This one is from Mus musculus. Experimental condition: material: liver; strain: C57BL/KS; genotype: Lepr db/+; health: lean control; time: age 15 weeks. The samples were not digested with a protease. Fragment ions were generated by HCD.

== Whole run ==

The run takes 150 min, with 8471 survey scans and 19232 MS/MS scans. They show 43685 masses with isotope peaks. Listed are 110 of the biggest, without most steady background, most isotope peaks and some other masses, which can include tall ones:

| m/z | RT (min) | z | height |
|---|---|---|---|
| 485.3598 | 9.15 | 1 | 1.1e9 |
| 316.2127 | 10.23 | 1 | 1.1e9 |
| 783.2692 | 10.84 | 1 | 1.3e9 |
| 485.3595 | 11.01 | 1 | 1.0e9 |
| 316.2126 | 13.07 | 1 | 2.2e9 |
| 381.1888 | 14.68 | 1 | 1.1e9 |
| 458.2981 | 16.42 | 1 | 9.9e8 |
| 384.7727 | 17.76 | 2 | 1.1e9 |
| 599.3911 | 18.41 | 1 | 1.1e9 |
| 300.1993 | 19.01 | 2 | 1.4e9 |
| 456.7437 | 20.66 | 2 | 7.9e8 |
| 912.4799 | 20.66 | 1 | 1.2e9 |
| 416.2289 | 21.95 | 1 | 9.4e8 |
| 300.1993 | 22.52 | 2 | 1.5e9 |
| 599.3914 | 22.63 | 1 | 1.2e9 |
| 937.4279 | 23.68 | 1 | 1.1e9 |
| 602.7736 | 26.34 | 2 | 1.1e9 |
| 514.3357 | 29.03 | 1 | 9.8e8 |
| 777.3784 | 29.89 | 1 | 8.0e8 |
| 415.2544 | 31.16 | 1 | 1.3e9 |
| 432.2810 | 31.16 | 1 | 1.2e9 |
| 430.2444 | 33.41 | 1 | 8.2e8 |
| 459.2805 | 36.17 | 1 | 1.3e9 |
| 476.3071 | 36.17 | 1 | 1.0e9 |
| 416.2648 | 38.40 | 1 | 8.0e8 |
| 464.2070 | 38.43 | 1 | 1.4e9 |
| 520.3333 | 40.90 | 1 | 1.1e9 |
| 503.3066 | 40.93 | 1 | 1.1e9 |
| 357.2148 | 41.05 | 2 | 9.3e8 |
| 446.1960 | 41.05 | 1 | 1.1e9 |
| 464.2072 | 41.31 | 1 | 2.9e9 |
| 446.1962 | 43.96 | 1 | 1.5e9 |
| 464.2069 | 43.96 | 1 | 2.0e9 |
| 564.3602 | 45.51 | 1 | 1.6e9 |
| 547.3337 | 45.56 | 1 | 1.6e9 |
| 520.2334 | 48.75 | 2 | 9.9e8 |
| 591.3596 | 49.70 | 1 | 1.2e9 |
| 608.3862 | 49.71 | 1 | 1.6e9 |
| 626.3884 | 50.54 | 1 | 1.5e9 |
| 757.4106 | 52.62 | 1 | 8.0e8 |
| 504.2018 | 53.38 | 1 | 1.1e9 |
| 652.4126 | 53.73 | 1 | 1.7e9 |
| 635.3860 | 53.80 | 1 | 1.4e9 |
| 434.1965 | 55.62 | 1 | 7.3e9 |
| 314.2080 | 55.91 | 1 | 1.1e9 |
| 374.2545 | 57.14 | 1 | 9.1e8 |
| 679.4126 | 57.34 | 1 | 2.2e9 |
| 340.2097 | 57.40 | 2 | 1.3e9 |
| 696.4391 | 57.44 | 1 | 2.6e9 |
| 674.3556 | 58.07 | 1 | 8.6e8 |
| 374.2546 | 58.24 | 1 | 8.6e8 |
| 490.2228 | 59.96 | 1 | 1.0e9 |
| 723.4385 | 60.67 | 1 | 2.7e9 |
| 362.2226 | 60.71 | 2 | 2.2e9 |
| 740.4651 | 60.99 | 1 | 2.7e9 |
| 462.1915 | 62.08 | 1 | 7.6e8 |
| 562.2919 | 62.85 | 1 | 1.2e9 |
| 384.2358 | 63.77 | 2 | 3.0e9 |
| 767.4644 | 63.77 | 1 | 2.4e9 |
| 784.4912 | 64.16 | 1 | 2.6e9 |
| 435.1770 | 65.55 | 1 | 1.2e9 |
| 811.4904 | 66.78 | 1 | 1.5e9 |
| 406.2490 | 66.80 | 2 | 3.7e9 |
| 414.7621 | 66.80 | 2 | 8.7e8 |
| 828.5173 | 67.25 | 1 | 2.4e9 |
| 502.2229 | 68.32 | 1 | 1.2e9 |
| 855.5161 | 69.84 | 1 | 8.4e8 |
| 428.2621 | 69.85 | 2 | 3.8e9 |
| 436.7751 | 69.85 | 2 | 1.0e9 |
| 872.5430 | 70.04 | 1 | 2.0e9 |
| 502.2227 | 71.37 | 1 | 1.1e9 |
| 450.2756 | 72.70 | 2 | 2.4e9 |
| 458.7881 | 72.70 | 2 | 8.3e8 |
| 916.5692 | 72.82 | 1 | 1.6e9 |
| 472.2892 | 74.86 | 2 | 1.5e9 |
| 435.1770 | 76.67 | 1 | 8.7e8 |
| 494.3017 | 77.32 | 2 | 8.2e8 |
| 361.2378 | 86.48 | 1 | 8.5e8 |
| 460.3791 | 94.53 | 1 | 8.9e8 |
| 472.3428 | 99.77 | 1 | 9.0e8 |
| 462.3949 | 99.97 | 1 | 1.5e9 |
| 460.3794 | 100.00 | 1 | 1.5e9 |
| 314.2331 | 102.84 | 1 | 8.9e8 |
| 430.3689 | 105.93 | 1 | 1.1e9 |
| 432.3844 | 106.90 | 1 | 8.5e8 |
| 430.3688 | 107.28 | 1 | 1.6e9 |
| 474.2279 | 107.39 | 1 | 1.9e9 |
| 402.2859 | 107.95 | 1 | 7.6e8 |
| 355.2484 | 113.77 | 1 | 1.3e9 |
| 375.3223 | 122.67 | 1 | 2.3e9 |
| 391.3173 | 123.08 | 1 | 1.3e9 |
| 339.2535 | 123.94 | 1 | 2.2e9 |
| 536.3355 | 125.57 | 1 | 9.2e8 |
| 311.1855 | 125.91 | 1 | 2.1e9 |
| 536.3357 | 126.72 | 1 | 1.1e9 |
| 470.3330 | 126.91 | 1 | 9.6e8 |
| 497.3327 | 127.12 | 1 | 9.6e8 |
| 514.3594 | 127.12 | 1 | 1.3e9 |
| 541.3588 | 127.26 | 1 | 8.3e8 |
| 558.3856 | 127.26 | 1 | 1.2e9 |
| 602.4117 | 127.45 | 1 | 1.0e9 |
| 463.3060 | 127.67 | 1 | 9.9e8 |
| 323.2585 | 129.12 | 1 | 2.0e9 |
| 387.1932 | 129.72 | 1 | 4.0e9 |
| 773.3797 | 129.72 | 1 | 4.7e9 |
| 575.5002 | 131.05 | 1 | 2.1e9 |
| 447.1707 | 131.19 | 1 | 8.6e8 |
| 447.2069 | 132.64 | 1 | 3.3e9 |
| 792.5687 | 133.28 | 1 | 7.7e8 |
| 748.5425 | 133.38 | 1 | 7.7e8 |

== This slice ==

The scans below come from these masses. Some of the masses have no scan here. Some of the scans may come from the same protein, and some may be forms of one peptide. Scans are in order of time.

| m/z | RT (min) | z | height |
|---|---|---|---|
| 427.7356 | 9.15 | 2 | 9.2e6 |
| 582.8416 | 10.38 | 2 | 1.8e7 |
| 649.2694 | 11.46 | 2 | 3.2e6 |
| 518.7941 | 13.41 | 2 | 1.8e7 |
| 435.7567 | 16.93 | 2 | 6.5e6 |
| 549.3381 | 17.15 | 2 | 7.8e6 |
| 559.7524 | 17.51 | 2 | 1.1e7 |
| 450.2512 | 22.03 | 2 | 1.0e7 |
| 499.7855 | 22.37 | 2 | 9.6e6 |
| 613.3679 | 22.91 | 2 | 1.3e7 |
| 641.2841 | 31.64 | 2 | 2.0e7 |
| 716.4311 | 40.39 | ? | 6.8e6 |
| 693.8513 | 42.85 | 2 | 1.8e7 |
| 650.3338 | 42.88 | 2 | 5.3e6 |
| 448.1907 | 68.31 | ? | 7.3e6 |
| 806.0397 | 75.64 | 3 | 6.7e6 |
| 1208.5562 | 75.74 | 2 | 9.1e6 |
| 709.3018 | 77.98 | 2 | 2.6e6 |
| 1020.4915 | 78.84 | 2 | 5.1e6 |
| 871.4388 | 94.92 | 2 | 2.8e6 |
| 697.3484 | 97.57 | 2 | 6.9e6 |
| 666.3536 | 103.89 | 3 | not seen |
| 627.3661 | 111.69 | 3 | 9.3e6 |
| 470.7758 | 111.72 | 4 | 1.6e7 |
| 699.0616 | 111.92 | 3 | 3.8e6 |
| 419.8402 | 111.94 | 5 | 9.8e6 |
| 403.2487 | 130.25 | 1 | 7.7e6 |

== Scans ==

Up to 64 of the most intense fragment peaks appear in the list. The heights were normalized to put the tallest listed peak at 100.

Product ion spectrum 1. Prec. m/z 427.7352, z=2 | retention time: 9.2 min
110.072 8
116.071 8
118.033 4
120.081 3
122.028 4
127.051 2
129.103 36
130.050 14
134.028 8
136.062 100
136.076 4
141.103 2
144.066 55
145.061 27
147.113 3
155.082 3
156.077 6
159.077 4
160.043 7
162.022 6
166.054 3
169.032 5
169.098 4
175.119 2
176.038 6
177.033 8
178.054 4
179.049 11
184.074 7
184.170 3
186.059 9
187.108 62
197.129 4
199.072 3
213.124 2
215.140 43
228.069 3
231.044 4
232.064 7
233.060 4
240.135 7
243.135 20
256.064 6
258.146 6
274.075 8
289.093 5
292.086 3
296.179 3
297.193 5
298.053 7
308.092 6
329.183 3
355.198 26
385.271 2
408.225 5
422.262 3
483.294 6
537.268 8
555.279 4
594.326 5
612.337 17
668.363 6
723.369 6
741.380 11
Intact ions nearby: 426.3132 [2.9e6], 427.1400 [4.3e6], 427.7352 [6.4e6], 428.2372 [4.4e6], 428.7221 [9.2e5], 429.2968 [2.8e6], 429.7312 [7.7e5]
Ranked matches:
- LEEKPAPA, probability 0.99
From: Apolipoprotein A-II (Apoa2, P09813)
Ions assigned: 187.108 (y2); 215.140 (a2); 355.198 (y4); 243.135 (b2); 612.337 (y6); 741.380 (y7); 240.135 (y3-H2O); 258.146 (y3); 668.363 (b6); 723.369 (y7-H2O); 483.294 (y5); 594.326 (y6-H2O); 297.193 (internal KPA); 169.098 (y2-H2O)

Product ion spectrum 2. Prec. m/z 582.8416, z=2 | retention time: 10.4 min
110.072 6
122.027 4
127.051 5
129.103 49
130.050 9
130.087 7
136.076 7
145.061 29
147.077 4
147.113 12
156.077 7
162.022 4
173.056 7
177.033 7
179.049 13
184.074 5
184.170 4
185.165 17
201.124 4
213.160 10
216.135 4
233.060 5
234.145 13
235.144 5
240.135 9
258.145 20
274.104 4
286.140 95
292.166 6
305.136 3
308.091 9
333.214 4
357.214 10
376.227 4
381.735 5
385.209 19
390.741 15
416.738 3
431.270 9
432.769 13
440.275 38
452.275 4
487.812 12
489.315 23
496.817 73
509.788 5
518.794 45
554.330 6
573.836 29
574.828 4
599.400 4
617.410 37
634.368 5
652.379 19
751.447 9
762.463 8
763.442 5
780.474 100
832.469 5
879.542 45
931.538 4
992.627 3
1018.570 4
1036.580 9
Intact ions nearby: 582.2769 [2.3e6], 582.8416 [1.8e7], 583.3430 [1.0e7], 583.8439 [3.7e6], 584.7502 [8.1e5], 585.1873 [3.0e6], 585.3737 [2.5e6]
Ranked matches:
- GDIVYKRVSK, probability 0.99
From: Fatty acid-binding protein, liver (Fabp1, P12710)
Ions assigned: 780.474 (y6); 286.140 (b3); 496.817 (y8++); 129.103 (y1-H2O); 879.542 (y7); 440.275 (y7++); 617.410 (y5); 573.836 (precursor-H2O++); 145.061 (a2); 489.315 (y4); 258.145 (a3); 385.209 (b4); 185.165 (internal IV-CO); 390.741 (y6++); 234.145 (y2); 487.812 (y8-H2O++); 147.113 (y1); 357.214 (a4); 213.160 (internal IV); 431.270 (y7-H2O++); 762.463 (y6-H2O); 130.087 (y1-NH3); 136.076 (imm. Y); 173.056 (b2); 292.166 (internal YK); 554.330 (y9++); 509.788 (b9++); 832.469 (b7); 381.735 (y6-H2O++); 763.442 (y6-NH3); 333.214 (y3); 1018.570 (b9); 216.135 (y2-H2O); 931.538 (b8); 599.400 (y5-H2O); 416.738 (b7++); 992.627 (y8)

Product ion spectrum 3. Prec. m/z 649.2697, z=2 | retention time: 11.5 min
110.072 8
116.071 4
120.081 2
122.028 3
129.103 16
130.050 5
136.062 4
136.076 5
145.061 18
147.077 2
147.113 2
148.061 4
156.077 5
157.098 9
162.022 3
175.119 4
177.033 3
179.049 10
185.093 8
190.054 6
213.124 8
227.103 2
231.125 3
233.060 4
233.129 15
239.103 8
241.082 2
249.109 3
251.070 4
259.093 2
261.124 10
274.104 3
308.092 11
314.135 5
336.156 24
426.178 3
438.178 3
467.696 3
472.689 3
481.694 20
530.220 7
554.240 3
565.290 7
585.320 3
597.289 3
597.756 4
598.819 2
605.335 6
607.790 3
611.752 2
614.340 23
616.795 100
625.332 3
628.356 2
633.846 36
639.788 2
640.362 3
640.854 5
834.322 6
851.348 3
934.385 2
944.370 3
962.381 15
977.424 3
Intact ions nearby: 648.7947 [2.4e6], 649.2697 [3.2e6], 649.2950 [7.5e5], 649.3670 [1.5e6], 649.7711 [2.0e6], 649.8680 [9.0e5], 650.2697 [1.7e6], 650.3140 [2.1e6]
Ranked matches:
- SPEMHHDQPYG, probability 0.99
From: Golgin subfamily A member 5 (Golga5, Q9QYE6)
Ions assigned: 336.156 (y3); 481.694 (b8++); 962.381 (b8); 157.098 (a2); 185.093 (b2); 239.103 (y2); 110.072 (imm. H); 530.220 (b9++); 834.322 (b7); 314.135 (b3); 136.076 (imm. Y); 472.689 (b8-H2O++); 944.370 (b8-H2O); 611.752 (b10++); 934.385 (a8)

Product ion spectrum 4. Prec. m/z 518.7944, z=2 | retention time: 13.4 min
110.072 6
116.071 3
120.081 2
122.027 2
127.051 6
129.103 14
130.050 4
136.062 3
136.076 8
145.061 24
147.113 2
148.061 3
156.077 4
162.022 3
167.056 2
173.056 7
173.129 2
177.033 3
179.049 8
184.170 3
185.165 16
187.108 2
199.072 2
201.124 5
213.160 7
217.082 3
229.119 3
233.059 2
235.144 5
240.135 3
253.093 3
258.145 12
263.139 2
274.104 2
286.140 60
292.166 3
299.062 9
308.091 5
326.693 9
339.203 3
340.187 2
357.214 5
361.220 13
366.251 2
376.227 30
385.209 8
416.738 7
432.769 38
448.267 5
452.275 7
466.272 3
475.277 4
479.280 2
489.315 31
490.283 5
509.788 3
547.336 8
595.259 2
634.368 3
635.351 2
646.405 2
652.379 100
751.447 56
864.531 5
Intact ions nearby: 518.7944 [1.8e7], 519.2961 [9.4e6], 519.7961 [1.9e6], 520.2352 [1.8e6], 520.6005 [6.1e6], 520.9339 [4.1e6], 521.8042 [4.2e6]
Compared with scan 2, this peptide measures about 128.09 Da lighter. The peaks in common include scan 2's b2, b3, b4 and b7++. Shifted by that mass, divided by the ion's charge: that scan's y4 to 361.220 (y3 here), y5 to 489.315 (y4 here), y6 to 652.379 (y5 here), y6++ to 326.693 (y5++ here), y7 to 751.447 (y6 here).
Ranked matches:
- GDIVYKRVS, probability 0.99
From: Fatty acid-binding protein, liver (Fabp1, P12710)
Ions assigned: 652.379 (y5); 286.140 (b3); 751.447 (y6); 432.769 (y7++); 489.315 (y4); 376.227 (y6++); 145.061 (a2); 185.165 (internal IV-CO); 361.220 (y3); 258.145 (a3); 326.693 (y5++); 385.209 (b4); 136.076 (imm. Y); 547.336 (internal VYKR); 416.738 (b7++); 173.056 (b2); 213.160 (internal IV); 448.267 (internal YKR); 357.214 (a4); 490.283 (y8++); 864.531 (y7); 201.124 (internal DI-CO); 235.144 (internal VY-CO); 509.788 (precursor-H2O++); 292.166 (internal YK); 229.119 (internal DI); 466.272 (b8++); 634.368 (y5-H2O); 635.351 (y5-NH3); 263.139 (internal VY); 187.108 (y2-H2O)

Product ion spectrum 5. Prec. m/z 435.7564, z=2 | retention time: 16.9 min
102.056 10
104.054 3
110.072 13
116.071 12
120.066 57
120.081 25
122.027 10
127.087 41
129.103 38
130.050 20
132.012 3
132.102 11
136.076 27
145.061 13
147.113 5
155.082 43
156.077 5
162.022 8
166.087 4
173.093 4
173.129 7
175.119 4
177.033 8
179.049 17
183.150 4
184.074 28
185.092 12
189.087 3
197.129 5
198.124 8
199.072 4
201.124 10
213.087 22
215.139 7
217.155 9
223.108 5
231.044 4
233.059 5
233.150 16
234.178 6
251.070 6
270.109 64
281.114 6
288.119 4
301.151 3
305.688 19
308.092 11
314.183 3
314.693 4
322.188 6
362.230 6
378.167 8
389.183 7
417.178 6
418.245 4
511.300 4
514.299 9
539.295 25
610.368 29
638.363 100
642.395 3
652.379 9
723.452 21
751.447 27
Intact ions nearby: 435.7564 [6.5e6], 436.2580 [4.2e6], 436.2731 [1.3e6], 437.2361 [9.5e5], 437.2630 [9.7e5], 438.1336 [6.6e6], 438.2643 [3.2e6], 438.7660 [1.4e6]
Ranked matches:
- VPRDAVIT, probability 0.75
- anything else, probability 0.25
From: Cytochrome P450 3A11 (Cyp3a11, Q64459) (or a close relative), if the peptide is right
Ions assigned: 638.363 (b6); 120.066 (y1); 610.368 (a6); 751.447 (b7); 539.295 (b5); 723.452 (a7); 233.150 (y2); 102.056 (y1-H2O); 652.379 (internal PRDAVI); 215.139 (y2-H2O); 197.129 (b2); 511.300 (a5)

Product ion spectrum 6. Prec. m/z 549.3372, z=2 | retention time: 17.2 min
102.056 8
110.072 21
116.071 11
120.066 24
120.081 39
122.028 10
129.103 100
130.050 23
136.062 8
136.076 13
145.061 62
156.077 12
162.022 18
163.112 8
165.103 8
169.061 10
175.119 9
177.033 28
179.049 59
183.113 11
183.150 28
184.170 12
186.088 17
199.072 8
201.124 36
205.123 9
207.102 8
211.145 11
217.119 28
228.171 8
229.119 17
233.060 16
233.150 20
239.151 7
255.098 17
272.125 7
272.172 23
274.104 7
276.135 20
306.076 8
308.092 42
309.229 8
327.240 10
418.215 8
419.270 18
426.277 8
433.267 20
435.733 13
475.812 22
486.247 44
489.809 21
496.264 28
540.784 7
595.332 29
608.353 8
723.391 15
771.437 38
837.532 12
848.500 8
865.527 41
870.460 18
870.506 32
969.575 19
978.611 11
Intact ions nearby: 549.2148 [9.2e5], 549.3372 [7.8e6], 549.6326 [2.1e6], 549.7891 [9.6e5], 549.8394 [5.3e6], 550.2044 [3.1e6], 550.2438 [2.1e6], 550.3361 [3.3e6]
Ranked matches:
- KVVPRDAVIT, probability 0.99
From: Cytochrome P450 3A11 (Cyp3a11, Q64459) (or a close relative)
Ions assigned: 865.527 (b8); 771.437 (y7); 870.506 (y8); 120.066 (y1); 489.809 (b9++); 433.267 (b8++); 233.150 (y2); 969.575 (y9); 837.532 (a8); 978.611 (b9); 211.145 (b2-NH3); 327.240 (b3); 309.229 (b3-H2O); 228.171 (b2); 848.500 (b8-NH3); 102.056 (y1-H2O)

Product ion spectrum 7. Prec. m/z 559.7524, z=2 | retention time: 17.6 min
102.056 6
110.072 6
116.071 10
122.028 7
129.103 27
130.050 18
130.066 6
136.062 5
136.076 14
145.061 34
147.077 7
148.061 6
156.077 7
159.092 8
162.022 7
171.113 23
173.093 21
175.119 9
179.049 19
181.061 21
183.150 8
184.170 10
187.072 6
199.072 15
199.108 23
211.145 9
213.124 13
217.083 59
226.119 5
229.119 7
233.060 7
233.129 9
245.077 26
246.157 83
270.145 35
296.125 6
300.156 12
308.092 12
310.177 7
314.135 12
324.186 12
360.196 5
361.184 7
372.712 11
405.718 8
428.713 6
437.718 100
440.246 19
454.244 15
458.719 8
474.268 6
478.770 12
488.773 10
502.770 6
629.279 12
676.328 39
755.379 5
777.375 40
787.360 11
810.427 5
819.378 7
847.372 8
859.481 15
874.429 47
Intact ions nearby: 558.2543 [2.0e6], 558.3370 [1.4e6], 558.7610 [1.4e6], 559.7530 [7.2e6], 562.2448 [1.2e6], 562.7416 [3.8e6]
Ranked matches:
- DEPTDSLDAR, probability 0.99
From: Fibrinogen beta chain (Fgb, Q8K0E8)
Ions assigned: 437.718 (y8++); 246.157 (y2); 217.083 (a2); 874.429 (y8); 777.375 (y7); 676.328 (y6); 245.077 (b2); 171.113 (internal PT-CO); 199.108 (internal PT); 629.279 (internal PTDSLD); 300.156 (internal LDA); 314.135 (a3); 175.119 (y1); 361.184 (y3); 229.119 (internal LD); 102.056 (imm. E); 428.713 (y8-H2O++); 187.072 (internal DA); 474.268 (y4)

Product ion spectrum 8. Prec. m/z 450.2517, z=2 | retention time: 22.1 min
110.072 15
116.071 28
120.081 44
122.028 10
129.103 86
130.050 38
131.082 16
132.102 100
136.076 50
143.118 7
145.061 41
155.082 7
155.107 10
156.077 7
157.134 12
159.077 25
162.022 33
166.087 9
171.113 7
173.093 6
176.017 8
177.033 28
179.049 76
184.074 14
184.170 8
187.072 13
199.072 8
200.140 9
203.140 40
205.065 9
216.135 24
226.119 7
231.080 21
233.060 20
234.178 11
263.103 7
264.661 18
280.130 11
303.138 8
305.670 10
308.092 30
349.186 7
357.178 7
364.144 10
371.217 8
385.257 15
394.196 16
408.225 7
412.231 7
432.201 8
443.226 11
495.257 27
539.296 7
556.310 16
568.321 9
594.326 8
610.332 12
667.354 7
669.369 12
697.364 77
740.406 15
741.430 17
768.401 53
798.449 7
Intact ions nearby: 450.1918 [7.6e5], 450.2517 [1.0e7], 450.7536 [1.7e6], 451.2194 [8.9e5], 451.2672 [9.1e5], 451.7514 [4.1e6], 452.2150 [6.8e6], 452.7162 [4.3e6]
Ranked matches:
- TGPRVGEAL, probability 0.99
From: 2-aminomuconic semialdehyde dehydrogenase (Aldh8a1, Q8BH00)
Ions assigned: 132.102 (y1); 697.364 (b7); 768.401 (b8); 203.140 (y2); 159.077 (b2); 741.430 (y7); 131.082 (a2); 740.406 (a8); 669.369 (a7); 610.332 (internal PRVGEA); 568.321 (b6); 371.217 (y7++); 349.186 (b7++); 357.178 (internal VGEA); 798.449 (y8); 539.296 (internal PRVGE); 412.231 (b4)

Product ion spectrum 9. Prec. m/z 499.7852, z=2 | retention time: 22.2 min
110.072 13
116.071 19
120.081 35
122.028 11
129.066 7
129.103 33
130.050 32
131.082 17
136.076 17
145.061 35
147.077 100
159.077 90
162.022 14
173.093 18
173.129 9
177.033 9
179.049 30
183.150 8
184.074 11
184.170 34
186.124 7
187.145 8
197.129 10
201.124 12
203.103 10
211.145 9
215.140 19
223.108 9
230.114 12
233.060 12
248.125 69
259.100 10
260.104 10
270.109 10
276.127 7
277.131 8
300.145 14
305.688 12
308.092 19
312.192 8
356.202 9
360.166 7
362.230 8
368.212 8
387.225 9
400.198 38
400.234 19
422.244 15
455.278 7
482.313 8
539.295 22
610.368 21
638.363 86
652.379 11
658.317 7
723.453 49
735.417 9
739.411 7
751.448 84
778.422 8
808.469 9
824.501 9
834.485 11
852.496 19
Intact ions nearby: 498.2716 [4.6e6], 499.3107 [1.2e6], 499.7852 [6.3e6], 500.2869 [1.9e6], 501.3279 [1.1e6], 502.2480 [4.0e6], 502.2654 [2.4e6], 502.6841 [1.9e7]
Ranked matches:
- VPRDAVITGA, probability 0.99
From: Cytochrome P450 3A11 (Cyp3a11, Q64459) (or a close relative)
Ions assigned: 147.077 (y2); 638.363 (b6); 751.448 (b7); 248.125 (y3); 723.453 (a7); 539.295 (b5); 610.368 (a6); 852.496 (b8); 230.114 (y3-H2O); 834.485 (b8-H2O); 652.379 (internal PRDAVI); 197.129 (b2); 824.501 (a8); 129.066 (y2-H2O)

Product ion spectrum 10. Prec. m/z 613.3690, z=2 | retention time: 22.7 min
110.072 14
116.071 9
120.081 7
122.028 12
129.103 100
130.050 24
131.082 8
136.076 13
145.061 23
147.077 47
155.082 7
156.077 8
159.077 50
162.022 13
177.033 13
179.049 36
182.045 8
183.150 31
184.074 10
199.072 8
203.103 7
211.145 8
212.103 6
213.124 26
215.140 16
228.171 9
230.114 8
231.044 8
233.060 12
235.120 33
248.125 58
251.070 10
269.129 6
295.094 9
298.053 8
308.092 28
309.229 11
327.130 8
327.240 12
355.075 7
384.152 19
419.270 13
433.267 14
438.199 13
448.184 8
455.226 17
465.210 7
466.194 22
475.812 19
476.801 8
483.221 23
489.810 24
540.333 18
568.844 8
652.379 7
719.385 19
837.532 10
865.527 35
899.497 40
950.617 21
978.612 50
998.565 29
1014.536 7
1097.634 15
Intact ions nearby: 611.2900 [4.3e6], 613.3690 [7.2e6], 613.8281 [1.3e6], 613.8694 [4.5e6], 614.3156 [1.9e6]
Compared with scan 6, the neutral mass is about 128.06 Da heavier. The peaks in common include that scan's b2, b3, b8, b8++, b9 and b9++. Shifted by that mass: scan 6's y1 to 248.125 (y3 here), y7 to 899.497 (y9 here), y8 to 998.565 (y10 here), y9 to 1097.634 (y11 here).
Ranked matches:
- KVVPRDAVITGA, probability 0.99
From: Cytochrome P450 3A11 (Cyp3a11, Q64459) (or a close relative)
Ions assigned: 248.125 (y3); 978.612 (b9); 147.077 (y2); 899.497 (y9); 865.527 (b8); 998.565 (y10); 489.810 (b9++); 950.617 (a9); 540.333 (b10++); 1097.634 (y11); 433.267 (b8++); 327.240 (b3); 309.229 (b3-H2O); 837.532 (a8); 228.171 (b2); 568.844 (b11++); 211.145 (b2-NH3); 230.114 (y3-H2O); 652.379 (internal PRDAVI)

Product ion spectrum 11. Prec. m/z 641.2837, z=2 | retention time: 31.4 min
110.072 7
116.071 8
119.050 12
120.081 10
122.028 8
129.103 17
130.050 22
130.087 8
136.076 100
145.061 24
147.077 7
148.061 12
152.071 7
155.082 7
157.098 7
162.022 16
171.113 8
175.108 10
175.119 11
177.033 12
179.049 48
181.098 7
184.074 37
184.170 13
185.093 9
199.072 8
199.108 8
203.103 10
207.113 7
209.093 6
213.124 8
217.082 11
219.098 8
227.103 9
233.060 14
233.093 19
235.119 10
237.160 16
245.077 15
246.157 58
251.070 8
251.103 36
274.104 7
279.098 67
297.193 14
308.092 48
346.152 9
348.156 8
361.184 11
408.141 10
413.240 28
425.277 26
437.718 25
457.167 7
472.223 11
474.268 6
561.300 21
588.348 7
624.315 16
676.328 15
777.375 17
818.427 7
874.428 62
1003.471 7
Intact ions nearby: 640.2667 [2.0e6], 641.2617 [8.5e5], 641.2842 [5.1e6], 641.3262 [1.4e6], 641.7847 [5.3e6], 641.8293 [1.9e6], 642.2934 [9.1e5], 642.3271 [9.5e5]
Against scan 7, this peptide measures about 163.06 Da heavier. Shared peaks include scan 7's y1, y2, y3, y4, y6, y7, y8 and y8++. Shifted by that mass: scan 7's b2 to 408.141 (b3 here).
Ranked matches:
- YDEPTDSLDAR, probability 0.99
From: Fibrinogen beta chain (Fgb, Q8K0E8)
Ions assigned: 136.076 (imm. Y); 279.098 (b2); 874.428 (y8); 246.157 (y2); 251.103 (a2); 437.718 (y8++); 561.300 (y5); 777.375 (y7); 676.328 (y6); 245.077 (internal DE); 175.119 (y1); 217.082 (internal TD); 361.184 (y3); 408.141 (b3); 227.103 (internal EP); 199.108 (internal PT); 199.072 (internal TD-H2O); 171.113 (internal PT-CO); 1003.471 (y9); 181.098 (internal PT-H2O); 209.093 (internal EP-H2O); 474.268 (y4)

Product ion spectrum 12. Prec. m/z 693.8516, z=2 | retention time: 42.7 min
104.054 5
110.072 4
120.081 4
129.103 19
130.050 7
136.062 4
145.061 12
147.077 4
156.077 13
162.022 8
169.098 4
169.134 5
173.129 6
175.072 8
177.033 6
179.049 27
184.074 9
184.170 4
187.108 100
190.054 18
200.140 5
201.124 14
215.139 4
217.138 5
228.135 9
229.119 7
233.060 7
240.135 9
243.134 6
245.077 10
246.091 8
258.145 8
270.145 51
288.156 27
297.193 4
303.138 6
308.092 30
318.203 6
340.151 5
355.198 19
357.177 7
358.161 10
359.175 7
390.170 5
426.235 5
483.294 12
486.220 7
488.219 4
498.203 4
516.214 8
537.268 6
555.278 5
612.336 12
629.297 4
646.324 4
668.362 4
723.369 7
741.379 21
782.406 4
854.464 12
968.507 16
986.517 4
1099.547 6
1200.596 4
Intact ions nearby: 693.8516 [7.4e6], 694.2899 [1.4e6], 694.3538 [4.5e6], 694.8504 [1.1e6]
Against scan 1, this peptide measures about 532.23 Da heavier. Shared peaks include that scan's y2, y3, y4, y5, y6 and y7. Shifted by that mass: that scan's b6 to 1200.596 (b11 here).
Ranked matches:
- SSLMNLEEKPAPA, probability 0.99
From: Apolipoprotein A-II (Apoa2, P09813)
Ions assigned: 187.108 (y2); 270.145 (b3-H2O); 288.156 (b3); 741.379 (y7); 355.198 (y4); 968.507 (y9); 201.124 (internal SL); 483.294 (y5); 612.336 (y6); 854.464 (y8); 228.135 (internal NL); 240.135 (y3-H2O); 516.214 (b5-NH3); 258.145 (y3); 246.091 (internal MN); 175.072 (b2); 359.175 (internal LMN); 357.177 (internal NLE); 486.220 (internal NLEE); 723.369 (y7-H2O); 243.134 (internal LE); 173.129 (internal SL-CO); 1099.547 (y10); 426.235 (internal EKPA); 200.140 (internal NL-CO); 104.054 (imm. M); 147.077 (a2); 488.219 (internal MNLE); 646.324 (b6); 297.193 (internal KPA); 215.139 (internal LE-CO); 1200.596 (b11); 169.098 (y2-H2O); 629.297 (b6-NH3)

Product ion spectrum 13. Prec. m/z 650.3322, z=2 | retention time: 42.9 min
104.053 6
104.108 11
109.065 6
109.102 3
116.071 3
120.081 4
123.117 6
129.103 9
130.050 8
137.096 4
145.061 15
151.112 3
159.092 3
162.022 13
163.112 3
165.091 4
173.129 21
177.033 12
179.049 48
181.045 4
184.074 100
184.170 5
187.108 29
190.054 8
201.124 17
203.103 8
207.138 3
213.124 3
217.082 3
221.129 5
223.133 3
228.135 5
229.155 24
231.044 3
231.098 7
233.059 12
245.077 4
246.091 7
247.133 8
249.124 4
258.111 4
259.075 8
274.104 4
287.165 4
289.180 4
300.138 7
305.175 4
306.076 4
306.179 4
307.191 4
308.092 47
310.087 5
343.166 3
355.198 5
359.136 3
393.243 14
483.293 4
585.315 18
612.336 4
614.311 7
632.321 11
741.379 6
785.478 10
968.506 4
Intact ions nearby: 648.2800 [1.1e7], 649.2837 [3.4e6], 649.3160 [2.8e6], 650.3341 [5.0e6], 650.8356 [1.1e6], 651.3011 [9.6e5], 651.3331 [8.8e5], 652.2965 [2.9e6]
Compared with scan 12, this peptide measures about 87.04 Da lighter. The peaks in common include that scan's y2, y4, y5, y6, y7 and y9. Moved by the same mass: that scan's b3 to 201.124 (b2 here).
Ranked matches:
- SLMNLEEKPAPA, probability 0.99
From: Apolipoprotein A-II (Apoa2, P09813)
Ions assigned: 187.108 (y2); 173.129 (a2); 201.124 (b2); 741.379 (y7); 104.053 (imm. M); 355.198 (y4); 612.336 (y6); 968.506 (y9); 483.293 (y5)

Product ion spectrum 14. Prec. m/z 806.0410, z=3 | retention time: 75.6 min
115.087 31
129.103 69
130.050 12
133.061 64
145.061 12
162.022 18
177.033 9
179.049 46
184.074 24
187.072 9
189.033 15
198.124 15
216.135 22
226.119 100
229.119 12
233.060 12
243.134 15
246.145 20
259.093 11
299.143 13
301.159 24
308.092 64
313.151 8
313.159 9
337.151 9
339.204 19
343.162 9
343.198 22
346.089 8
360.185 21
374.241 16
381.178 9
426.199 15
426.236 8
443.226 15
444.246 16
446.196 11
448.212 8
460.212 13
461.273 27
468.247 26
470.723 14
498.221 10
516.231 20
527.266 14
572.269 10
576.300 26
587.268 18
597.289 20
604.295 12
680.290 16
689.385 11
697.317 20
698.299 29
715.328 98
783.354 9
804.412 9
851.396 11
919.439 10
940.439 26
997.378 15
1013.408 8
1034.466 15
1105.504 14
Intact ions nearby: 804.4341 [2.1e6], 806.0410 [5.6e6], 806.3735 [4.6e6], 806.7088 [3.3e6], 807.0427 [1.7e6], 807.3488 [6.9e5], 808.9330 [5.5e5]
Ranked matches:
- [Acetyl]-TEKDAQPQLEEADDDLDSKLN, probability 0.99
From: Rho GDP-dissociation inhibitor 2 (Arhgdib, Q61599)
Ions assigned: 715.328 (b6); 133.061 (y1); 698.299 (b6-NH3); 461.273 (y4); 940.439 (b8); 468.247 (internal PQLE); 576.300 (y5); 597.289 (internal PQLEE); 516.231 (b4); 697.317 (b6-H2O); 246.145 (y2); 339.204 (internal PQL); 587.268 (b5); 374.241 (y3); 444.246 (y4-NH3); 1034.466 (y9); 443.226 (internal KDAQ); 470.723 (b8++); 527.266 (b9++); 1105.504 (y10); 229.119 (y2-NH3); 689.385 (y6); 851.396 (y15++); 498.221 (b4-H2O); 919.439 (y8); 804.412 (y7); 346.089 (internal DDD)

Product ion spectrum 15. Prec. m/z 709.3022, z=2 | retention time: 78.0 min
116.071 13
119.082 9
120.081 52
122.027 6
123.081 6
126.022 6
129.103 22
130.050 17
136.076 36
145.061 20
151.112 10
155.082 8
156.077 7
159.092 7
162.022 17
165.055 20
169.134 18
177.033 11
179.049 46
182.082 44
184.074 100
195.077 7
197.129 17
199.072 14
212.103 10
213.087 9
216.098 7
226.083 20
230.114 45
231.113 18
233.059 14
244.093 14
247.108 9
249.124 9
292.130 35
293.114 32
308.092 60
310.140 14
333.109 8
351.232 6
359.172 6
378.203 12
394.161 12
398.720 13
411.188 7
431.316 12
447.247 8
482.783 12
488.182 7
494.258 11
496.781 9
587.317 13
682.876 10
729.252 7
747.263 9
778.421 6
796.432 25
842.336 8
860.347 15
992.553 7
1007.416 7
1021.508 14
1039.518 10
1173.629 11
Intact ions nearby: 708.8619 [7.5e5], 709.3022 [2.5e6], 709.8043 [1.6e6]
Ranked matches:
- DGPDM[Oxidation]QSLFTQY, probability 0.90
From: Apolipoprotein A-II (Apoa2, P09813)
Ions assigned: 120.081 (imm. F); 182.082 (y1); 136.076 (imm. Y); 292.130 (y2-H2O); 293.114 (y2-NH3); 145.061 (a2); 860.347 (b8); 310.140 (y2); 394.161 (y3-NH3); 747.263 (b7); 842.336 (b8-H2O); 411.188 (y3); 488.182 (internal PDM[Oxidation]Q); 1007.416 (b9); 729.252 (b7-H2O)

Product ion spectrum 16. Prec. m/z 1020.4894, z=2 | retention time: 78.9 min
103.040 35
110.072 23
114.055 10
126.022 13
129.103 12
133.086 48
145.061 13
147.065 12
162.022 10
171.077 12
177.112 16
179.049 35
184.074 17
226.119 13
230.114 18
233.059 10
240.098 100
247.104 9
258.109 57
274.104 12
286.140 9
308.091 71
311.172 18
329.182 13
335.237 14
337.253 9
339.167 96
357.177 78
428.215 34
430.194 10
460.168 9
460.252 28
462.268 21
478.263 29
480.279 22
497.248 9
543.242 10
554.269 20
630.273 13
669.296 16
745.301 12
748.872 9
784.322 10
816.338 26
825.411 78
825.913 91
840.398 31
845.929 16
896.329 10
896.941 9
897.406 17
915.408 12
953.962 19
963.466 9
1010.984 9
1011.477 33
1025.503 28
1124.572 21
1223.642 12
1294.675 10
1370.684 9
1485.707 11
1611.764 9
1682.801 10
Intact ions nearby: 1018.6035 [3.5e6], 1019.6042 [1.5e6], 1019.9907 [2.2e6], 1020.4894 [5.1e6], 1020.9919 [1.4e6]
Ranked matches:
- AGLGANSDVMVKLDDGHLNN, probability 0.90
From: Galectin-like protein 2 (Lgalsl2, Q7TPX9)
Ions assigned: 1025.503 (y9); 110.072 (imm. H); 1124.572 (y10); 554.269 (y5); 897.406 (y8); 669.296 (y6); 784.322 (y7); 247.104 (y2); 497.248 (y4)

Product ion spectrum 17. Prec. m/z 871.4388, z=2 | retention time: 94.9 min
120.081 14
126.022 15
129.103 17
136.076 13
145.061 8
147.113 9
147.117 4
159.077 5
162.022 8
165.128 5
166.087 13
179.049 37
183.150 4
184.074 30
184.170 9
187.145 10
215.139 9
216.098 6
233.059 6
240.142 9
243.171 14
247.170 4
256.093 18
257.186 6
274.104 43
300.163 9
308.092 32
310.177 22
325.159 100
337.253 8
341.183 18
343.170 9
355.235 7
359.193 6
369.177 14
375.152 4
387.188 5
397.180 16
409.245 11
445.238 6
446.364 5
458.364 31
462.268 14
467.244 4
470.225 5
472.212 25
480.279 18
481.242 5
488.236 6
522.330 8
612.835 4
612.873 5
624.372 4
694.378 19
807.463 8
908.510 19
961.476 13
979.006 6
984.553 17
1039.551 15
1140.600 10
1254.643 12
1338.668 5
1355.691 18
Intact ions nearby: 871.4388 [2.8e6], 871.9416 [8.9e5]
Ranked matches:
- GDTITNTMTLGDIVYK, probability 0.99
From: Fatty acid-binding protein, liver (Fabp1, P12710)
Ions assigned: 274.104 (b3); 310.177 (y2); 908.510 (y8); 694.378 (y6); 256.093 (b3-H2O); 1355.691 (y12); 129.103 (y1-H2O); 1039.551 (y9); 369.177 (b4-H2O); 136.076 (imm. Y); 1254.643 (y11); 409.245 (y3); 1140.600 (y10); 147.113 (y1); 145.061 (a2); 807.463 (y7); 522.330 (y4); 359.193 (a4); 488.236 (b5); 470.225 (b5-H2O); 1338.668 (y12-NH3); 387.188 (b4)

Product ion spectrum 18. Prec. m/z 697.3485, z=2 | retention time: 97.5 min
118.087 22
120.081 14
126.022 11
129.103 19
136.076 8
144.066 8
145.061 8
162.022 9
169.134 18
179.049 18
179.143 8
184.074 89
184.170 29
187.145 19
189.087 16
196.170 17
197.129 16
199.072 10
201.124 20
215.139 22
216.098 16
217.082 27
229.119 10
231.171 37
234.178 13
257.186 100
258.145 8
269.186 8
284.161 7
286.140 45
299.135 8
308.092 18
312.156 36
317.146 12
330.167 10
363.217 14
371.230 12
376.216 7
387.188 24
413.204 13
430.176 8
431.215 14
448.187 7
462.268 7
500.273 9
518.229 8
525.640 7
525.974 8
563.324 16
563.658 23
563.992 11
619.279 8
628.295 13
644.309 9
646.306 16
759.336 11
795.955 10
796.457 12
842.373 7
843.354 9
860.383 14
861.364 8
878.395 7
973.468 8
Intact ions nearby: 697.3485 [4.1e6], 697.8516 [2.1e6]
Ranked matches:
- DTITNTMTLGDIV, probability 0.99
From: Fatty acid-binding protein, liver (Fabp1, P12710)
Ions assigned: 286.140 (internal LGD); 231.171 (y2); 312.156 (b3-H2O); 217.082 (b2); 387.188 (internal TLGD); 118.087 (y1); 646.306 (b6); 189.087 (a2); 860.383 (b8-H2O); 431.215 (b4); 628.295 (b6-H2O); 413.204 (b4-H2O); 317.146 (internal TNT); 759.336 (b7-H2O); 330.167 (b3); 199.072 (b2-H2O); 861.364 (b8-NH3); 973.468 (b9-H2O); 299.135 (internal TNT-H2O); 448.187 (internal TNTM); 878.395 (b8)

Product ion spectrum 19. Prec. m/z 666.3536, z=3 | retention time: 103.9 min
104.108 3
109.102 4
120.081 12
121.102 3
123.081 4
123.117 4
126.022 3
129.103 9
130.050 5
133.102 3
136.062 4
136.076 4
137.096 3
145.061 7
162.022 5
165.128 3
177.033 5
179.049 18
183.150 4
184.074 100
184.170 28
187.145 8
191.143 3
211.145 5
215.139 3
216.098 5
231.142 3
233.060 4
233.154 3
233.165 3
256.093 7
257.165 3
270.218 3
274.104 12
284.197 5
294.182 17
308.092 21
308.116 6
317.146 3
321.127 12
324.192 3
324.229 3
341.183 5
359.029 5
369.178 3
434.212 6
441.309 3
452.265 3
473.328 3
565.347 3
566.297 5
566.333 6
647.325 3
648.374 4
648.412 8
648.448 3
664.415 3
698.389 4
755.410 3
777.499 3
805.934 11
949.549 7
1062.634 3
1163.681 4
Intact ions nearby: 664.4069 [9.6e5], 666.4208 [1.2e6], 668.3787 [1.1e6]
Compared with scan 17, this peptide measures about 255.18 Da heavier. Shared peaks include scan 17's b3. Moved by the same mass: that scan's y2 to 565.347 (y4 here), y3 to 664.415 (y5 here), y4 to 777.499 (y6 here), y6 to 949.549 (y8 here), y7 to 1062.634 (y9 here).
Ranked matches:
- GDTITNTMTLGDIVYKRV, probability 0.99
From: Fatty acid-binding protein, liver (Fabp1, P12710)
Ions assigned: 274.104 (b3); 805.934 (y14++); 949.549 (y8); 145.061 (a2); 256.093 (b3-H2O); 136.076 (imm. Y); 698.389 (y12++); 1163.681 (y10); 664.415 (y5); 565.347 (y4); 755.410 (y13++); 1062.634 (y9); 369.178 (b4-H2O); 777.499 (y6)

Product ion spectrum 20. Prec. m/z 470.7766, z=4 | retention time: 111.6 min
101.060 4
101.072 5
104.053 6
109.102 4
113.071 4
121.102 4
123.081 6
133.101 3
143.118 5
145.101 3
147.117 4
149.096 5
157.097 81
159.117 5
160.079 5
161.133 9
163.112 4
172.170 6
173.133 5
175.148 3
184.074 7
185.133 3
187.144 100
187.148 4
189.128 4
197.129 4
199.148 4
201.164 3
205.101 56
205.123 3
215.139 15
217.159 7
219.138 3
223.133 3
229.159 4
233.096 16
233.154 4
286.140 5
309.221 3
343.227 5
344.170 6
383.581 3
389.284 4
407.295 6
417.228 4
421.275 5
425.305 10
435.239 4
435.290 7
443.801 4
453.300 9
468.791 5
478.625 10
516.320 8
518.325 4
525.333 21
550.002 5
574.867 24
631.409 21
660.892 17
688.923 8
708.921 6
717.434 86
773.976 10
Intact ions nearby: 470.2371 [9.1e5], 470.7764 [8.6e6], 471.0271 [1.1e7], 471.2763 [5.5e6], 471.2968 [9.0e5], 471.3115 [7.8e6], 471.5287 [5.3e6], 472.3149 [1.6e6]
Ranked matches:
- TMTLGDIVYKRVSKRI, probability 0.99
From: Fatty acid-binding protein, liver (Fabp1, P12710)
Ions assigned: 187.144 (internal TL-CO); 717.434 (y12++); 205.101 (a2); 574.867 (y9++); 631.409 (y10++); 525.333 (y8++); 233.096 (b2); 215.139 (internal TL); 773.976 (y13++); 478.625 (y12+++); 516.320 (y13+++); 688.923 (y11++); 435.290 (y7-NH3++); 104.053 (imm. M); 708.921 (y12-NH3++); 421.275 (y10+++); 286.140 (internal LGD); 550.002 (y14+++); 443.801 (y7++); 197.129 (internal TL-H2O); 383.581 (y9+++)

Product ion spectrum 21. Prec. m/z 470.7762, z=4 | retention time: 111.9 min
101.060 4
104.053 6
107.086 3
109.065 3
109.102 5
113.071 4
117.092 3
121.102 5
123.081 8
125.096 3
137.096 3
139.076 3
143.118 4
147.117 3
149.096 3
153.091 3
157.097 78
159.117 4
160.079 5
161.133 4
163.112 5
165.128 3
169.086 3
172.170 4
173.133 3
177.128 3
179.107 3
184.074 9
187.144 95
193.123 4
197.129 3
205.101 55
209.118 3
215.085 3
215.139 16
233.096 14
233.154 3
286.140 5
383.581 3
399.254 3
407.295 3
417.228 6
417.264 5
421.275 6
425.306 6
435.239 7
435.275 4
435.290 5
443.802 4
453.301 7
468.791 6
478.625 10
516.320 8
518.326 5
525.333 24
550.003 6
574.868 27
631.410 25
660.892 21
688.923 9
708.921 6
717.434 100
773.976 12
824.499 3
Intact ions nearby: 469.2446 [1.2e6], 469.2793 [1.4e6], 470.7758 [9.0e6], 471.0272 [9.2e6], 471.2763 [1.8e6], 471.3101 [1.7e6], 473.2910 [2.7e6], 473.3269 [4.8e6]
Same precursor as scan 20 and at about the same time. Shared peaks include scan 20's y10++, y10+++, y11++, y12++, y12+++, y13++, y13+++ and y14+++.
Ranked matches:
- TMTLGDIVYKRVSKRI, probability 0.99
From: Fatty acid-binding protein, liver (Fabp1, P12710)
Ions assigned: 717.434 (y12++); 187.144 (internal TL-CO); 205.101 (a2); 574.868 (y9++); 631.410 (y10++); 525.333 (y8++); 215.139 (internal TL); 233.096 (b2); 773.976 (y13++); 478.625 (y12+++); 688.923 (y11++); 516.320 (y13+++); 708.921 (y12-NH3++); 550.003 (y14+++); 421.275 (y10+++); 104.053 (imm. M); 286.140 (internal LGD); 435.290 (y7-NH3++); 443.802 (y7++); 824.499 (y14++); 383.581 (y9+++); 197.129 (internal TL-H2O); 215.085 (b2-H2O)

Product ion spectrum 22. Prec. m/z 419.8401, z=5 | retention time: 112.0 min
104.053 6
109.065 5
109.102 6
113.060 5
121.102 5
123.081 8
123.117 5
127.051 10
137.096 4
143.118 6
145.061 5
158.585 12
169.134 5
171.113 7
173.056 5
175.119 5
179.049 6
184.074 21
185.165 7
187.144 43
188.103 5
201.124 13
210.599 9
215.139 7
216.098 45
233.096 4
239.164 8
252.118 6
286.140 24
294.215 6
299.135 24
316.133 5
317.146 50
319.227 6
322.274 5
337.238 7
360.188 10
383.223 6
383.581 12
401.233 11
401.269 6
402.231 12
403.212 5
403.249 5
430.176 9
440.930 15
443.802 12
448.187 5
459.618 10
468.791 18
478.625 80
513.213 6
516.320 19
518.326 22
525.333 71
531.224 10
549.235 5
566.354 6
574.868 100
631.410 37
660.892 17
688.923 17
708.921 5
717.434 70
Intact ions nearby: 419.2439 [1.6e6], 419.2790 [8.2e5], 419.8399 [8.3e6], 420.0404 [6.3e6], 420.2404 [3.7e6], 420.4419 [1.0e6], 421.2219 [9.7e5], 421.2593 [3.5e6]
Compared with scan 20, this peptide measures about 215.09 Da heavier. The peaks in common include scan 20's y8++, y9++, y9+++, y10++, y11++, y12++, y12+++ and y13+++. Moved by the same mass: scan 20's b2 to 448.187 (b4 here).
Ranked matches:
- TNTMTLGDIVYKRVSKRI, probability 0.99
From: Fatty acid-binding protein, liver (Fabp1, P12710)
Ions assigned: 574.868 (y9++); 478.625 (y12+++); 525.333 (y8++); 717.434 (y12++); 317.146 (b3); 216.098 (b2); 187.144 (internal TL-CO); 631.410 (y10++); 299.135 (b3-H2O); 286.140 (internal LGD); 516.320 (y13+++); 688.923 (y11++); 383.581 (y9+++); 443.802 (y7++); 459.618 (y11+++); 531.224 (b5-H2O); 430.176 (b4-H2O); 215.139 (internal TL); 171.113 (internal LG); 566.354 (y9-NH3++); 104.053 (imm. M); 143.118 (internal LG-CO); 448.187 (b4); 173.056 (internal GD); 145.061 (internal GD-CO); 549.235 (b5); 708.921 (y12-NH3++); 188.103 (a2); 233.096 (internal TM)

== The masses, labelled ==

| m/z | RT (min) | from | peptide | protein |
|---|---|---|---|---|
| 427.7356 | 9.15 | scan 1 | LEEKPAPA | Apoa2 |
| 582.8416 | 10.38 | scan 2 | GDIVYKRVSK | Fabp1 |
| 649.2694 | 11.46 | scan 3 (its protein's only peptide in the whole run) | SPEMHHDQPYG | Golga5 (rests on one peptide) |
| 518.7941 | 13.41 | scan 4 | GDIVYKRVS | Fabp1 |
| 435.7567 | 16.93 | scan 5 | VPRDAVIT (uncertain) | Cyp3a11 (or a close relative), if the peptide is right |
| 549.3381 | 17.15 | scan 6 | KVVPRDAVIT | Cyp3a11 (or a close relative) |
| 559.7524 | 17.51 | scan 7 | DEPTDSLDAR | Fgb |
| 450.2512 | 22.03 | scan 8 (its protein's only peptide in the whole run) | TGPRVGEAL | Aldh8a1 (rests on one peptide) |
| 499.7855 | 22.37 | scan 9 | VPRDAVITGA | Cyp3a11 (or a close relative) |
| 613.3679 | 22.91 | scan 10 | KVVPRDAVITGA | Cyp3a11 (or a close relative) |
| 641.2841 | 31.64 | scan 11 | YDEPTDSLDAR | Fgb |
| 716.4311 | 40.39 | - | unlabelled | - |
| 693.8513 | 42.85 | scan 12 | SSLMNLEEKPAPA | Apoa2 |
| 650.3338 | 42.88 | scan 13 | SLMNLEEKPAPA | Apoa2 |
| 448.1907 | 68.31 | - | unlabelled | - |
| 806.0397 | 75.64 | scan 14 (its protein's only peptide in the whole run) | [Acetyl]-TEKDAQPQLEEADDDLDSKLN | Arhgdib (rests on one peptide) |
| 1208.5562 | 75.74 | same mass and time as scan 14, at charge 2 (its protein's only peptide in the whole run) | [Acetyl]-TEKDAQPQLEEADDDLDSKLN | Arhgdib (rests on one peptide) |
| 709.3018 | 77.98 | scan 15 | DGPDM[Oxidation]QSLFTQY | Apoa2 |
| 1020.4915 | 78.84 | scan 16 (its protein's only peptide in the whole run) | AGLGANSDVMVKLDDGHLNN | Lgalsl2 (rests on one peptide) |
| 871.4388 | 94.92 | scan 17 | GDTITNTMTLGDIVYK | Fabp1 |
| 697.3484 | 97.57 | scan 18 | DTITNTMTLGDIV | Fabp1 |
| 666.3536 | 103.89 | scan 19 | GDTITNTMTLGDIVYKRV | Fabp1 |
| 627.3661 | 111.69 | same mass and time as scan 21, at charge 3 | TMTLGDIVYKRVSKRI | Fabp1 |
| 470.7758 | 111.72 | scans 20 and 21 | TMTLGDIVYKRVSKRI | Fabp1 |
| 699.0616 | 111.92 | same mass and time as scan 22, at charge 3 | TNTMTLGDIVYKRVSKRI | Fabp1 |
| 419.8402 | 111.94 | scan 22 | TNTMTLGDIVYKRVSKRI | Fabp1 |
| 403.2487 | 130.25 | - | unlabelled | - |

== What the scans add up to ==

- Scans 1, 12, 13 and 15: 4 peptides of Apolipoprotein A-II (Apoa2, P09813). These scans cover residues 26-37 and 88-100 of its 102 residues.
- Scans 2, 4, 17, 18, 19, 20, 21 and 22: 7 peptides of Fatty acid-binding protein, liver (Fabp1, P12710). These scans cover residues 106-127 of its 127 residues.
- Scans 6, 9 and 10: 3 peptides of Cytochrome P450 3A11 (Cyp3a11, Q64459). These scans cover residues 493-504 of its 504 residues. Each could also come from a close relative. Scan 5 may belong here too.
- Scans 7 and 11: 2 peptides of Fibrinogen beta chain (Fgb, Q8K0E8). These scans cover residues 24-34 of its 481 residues.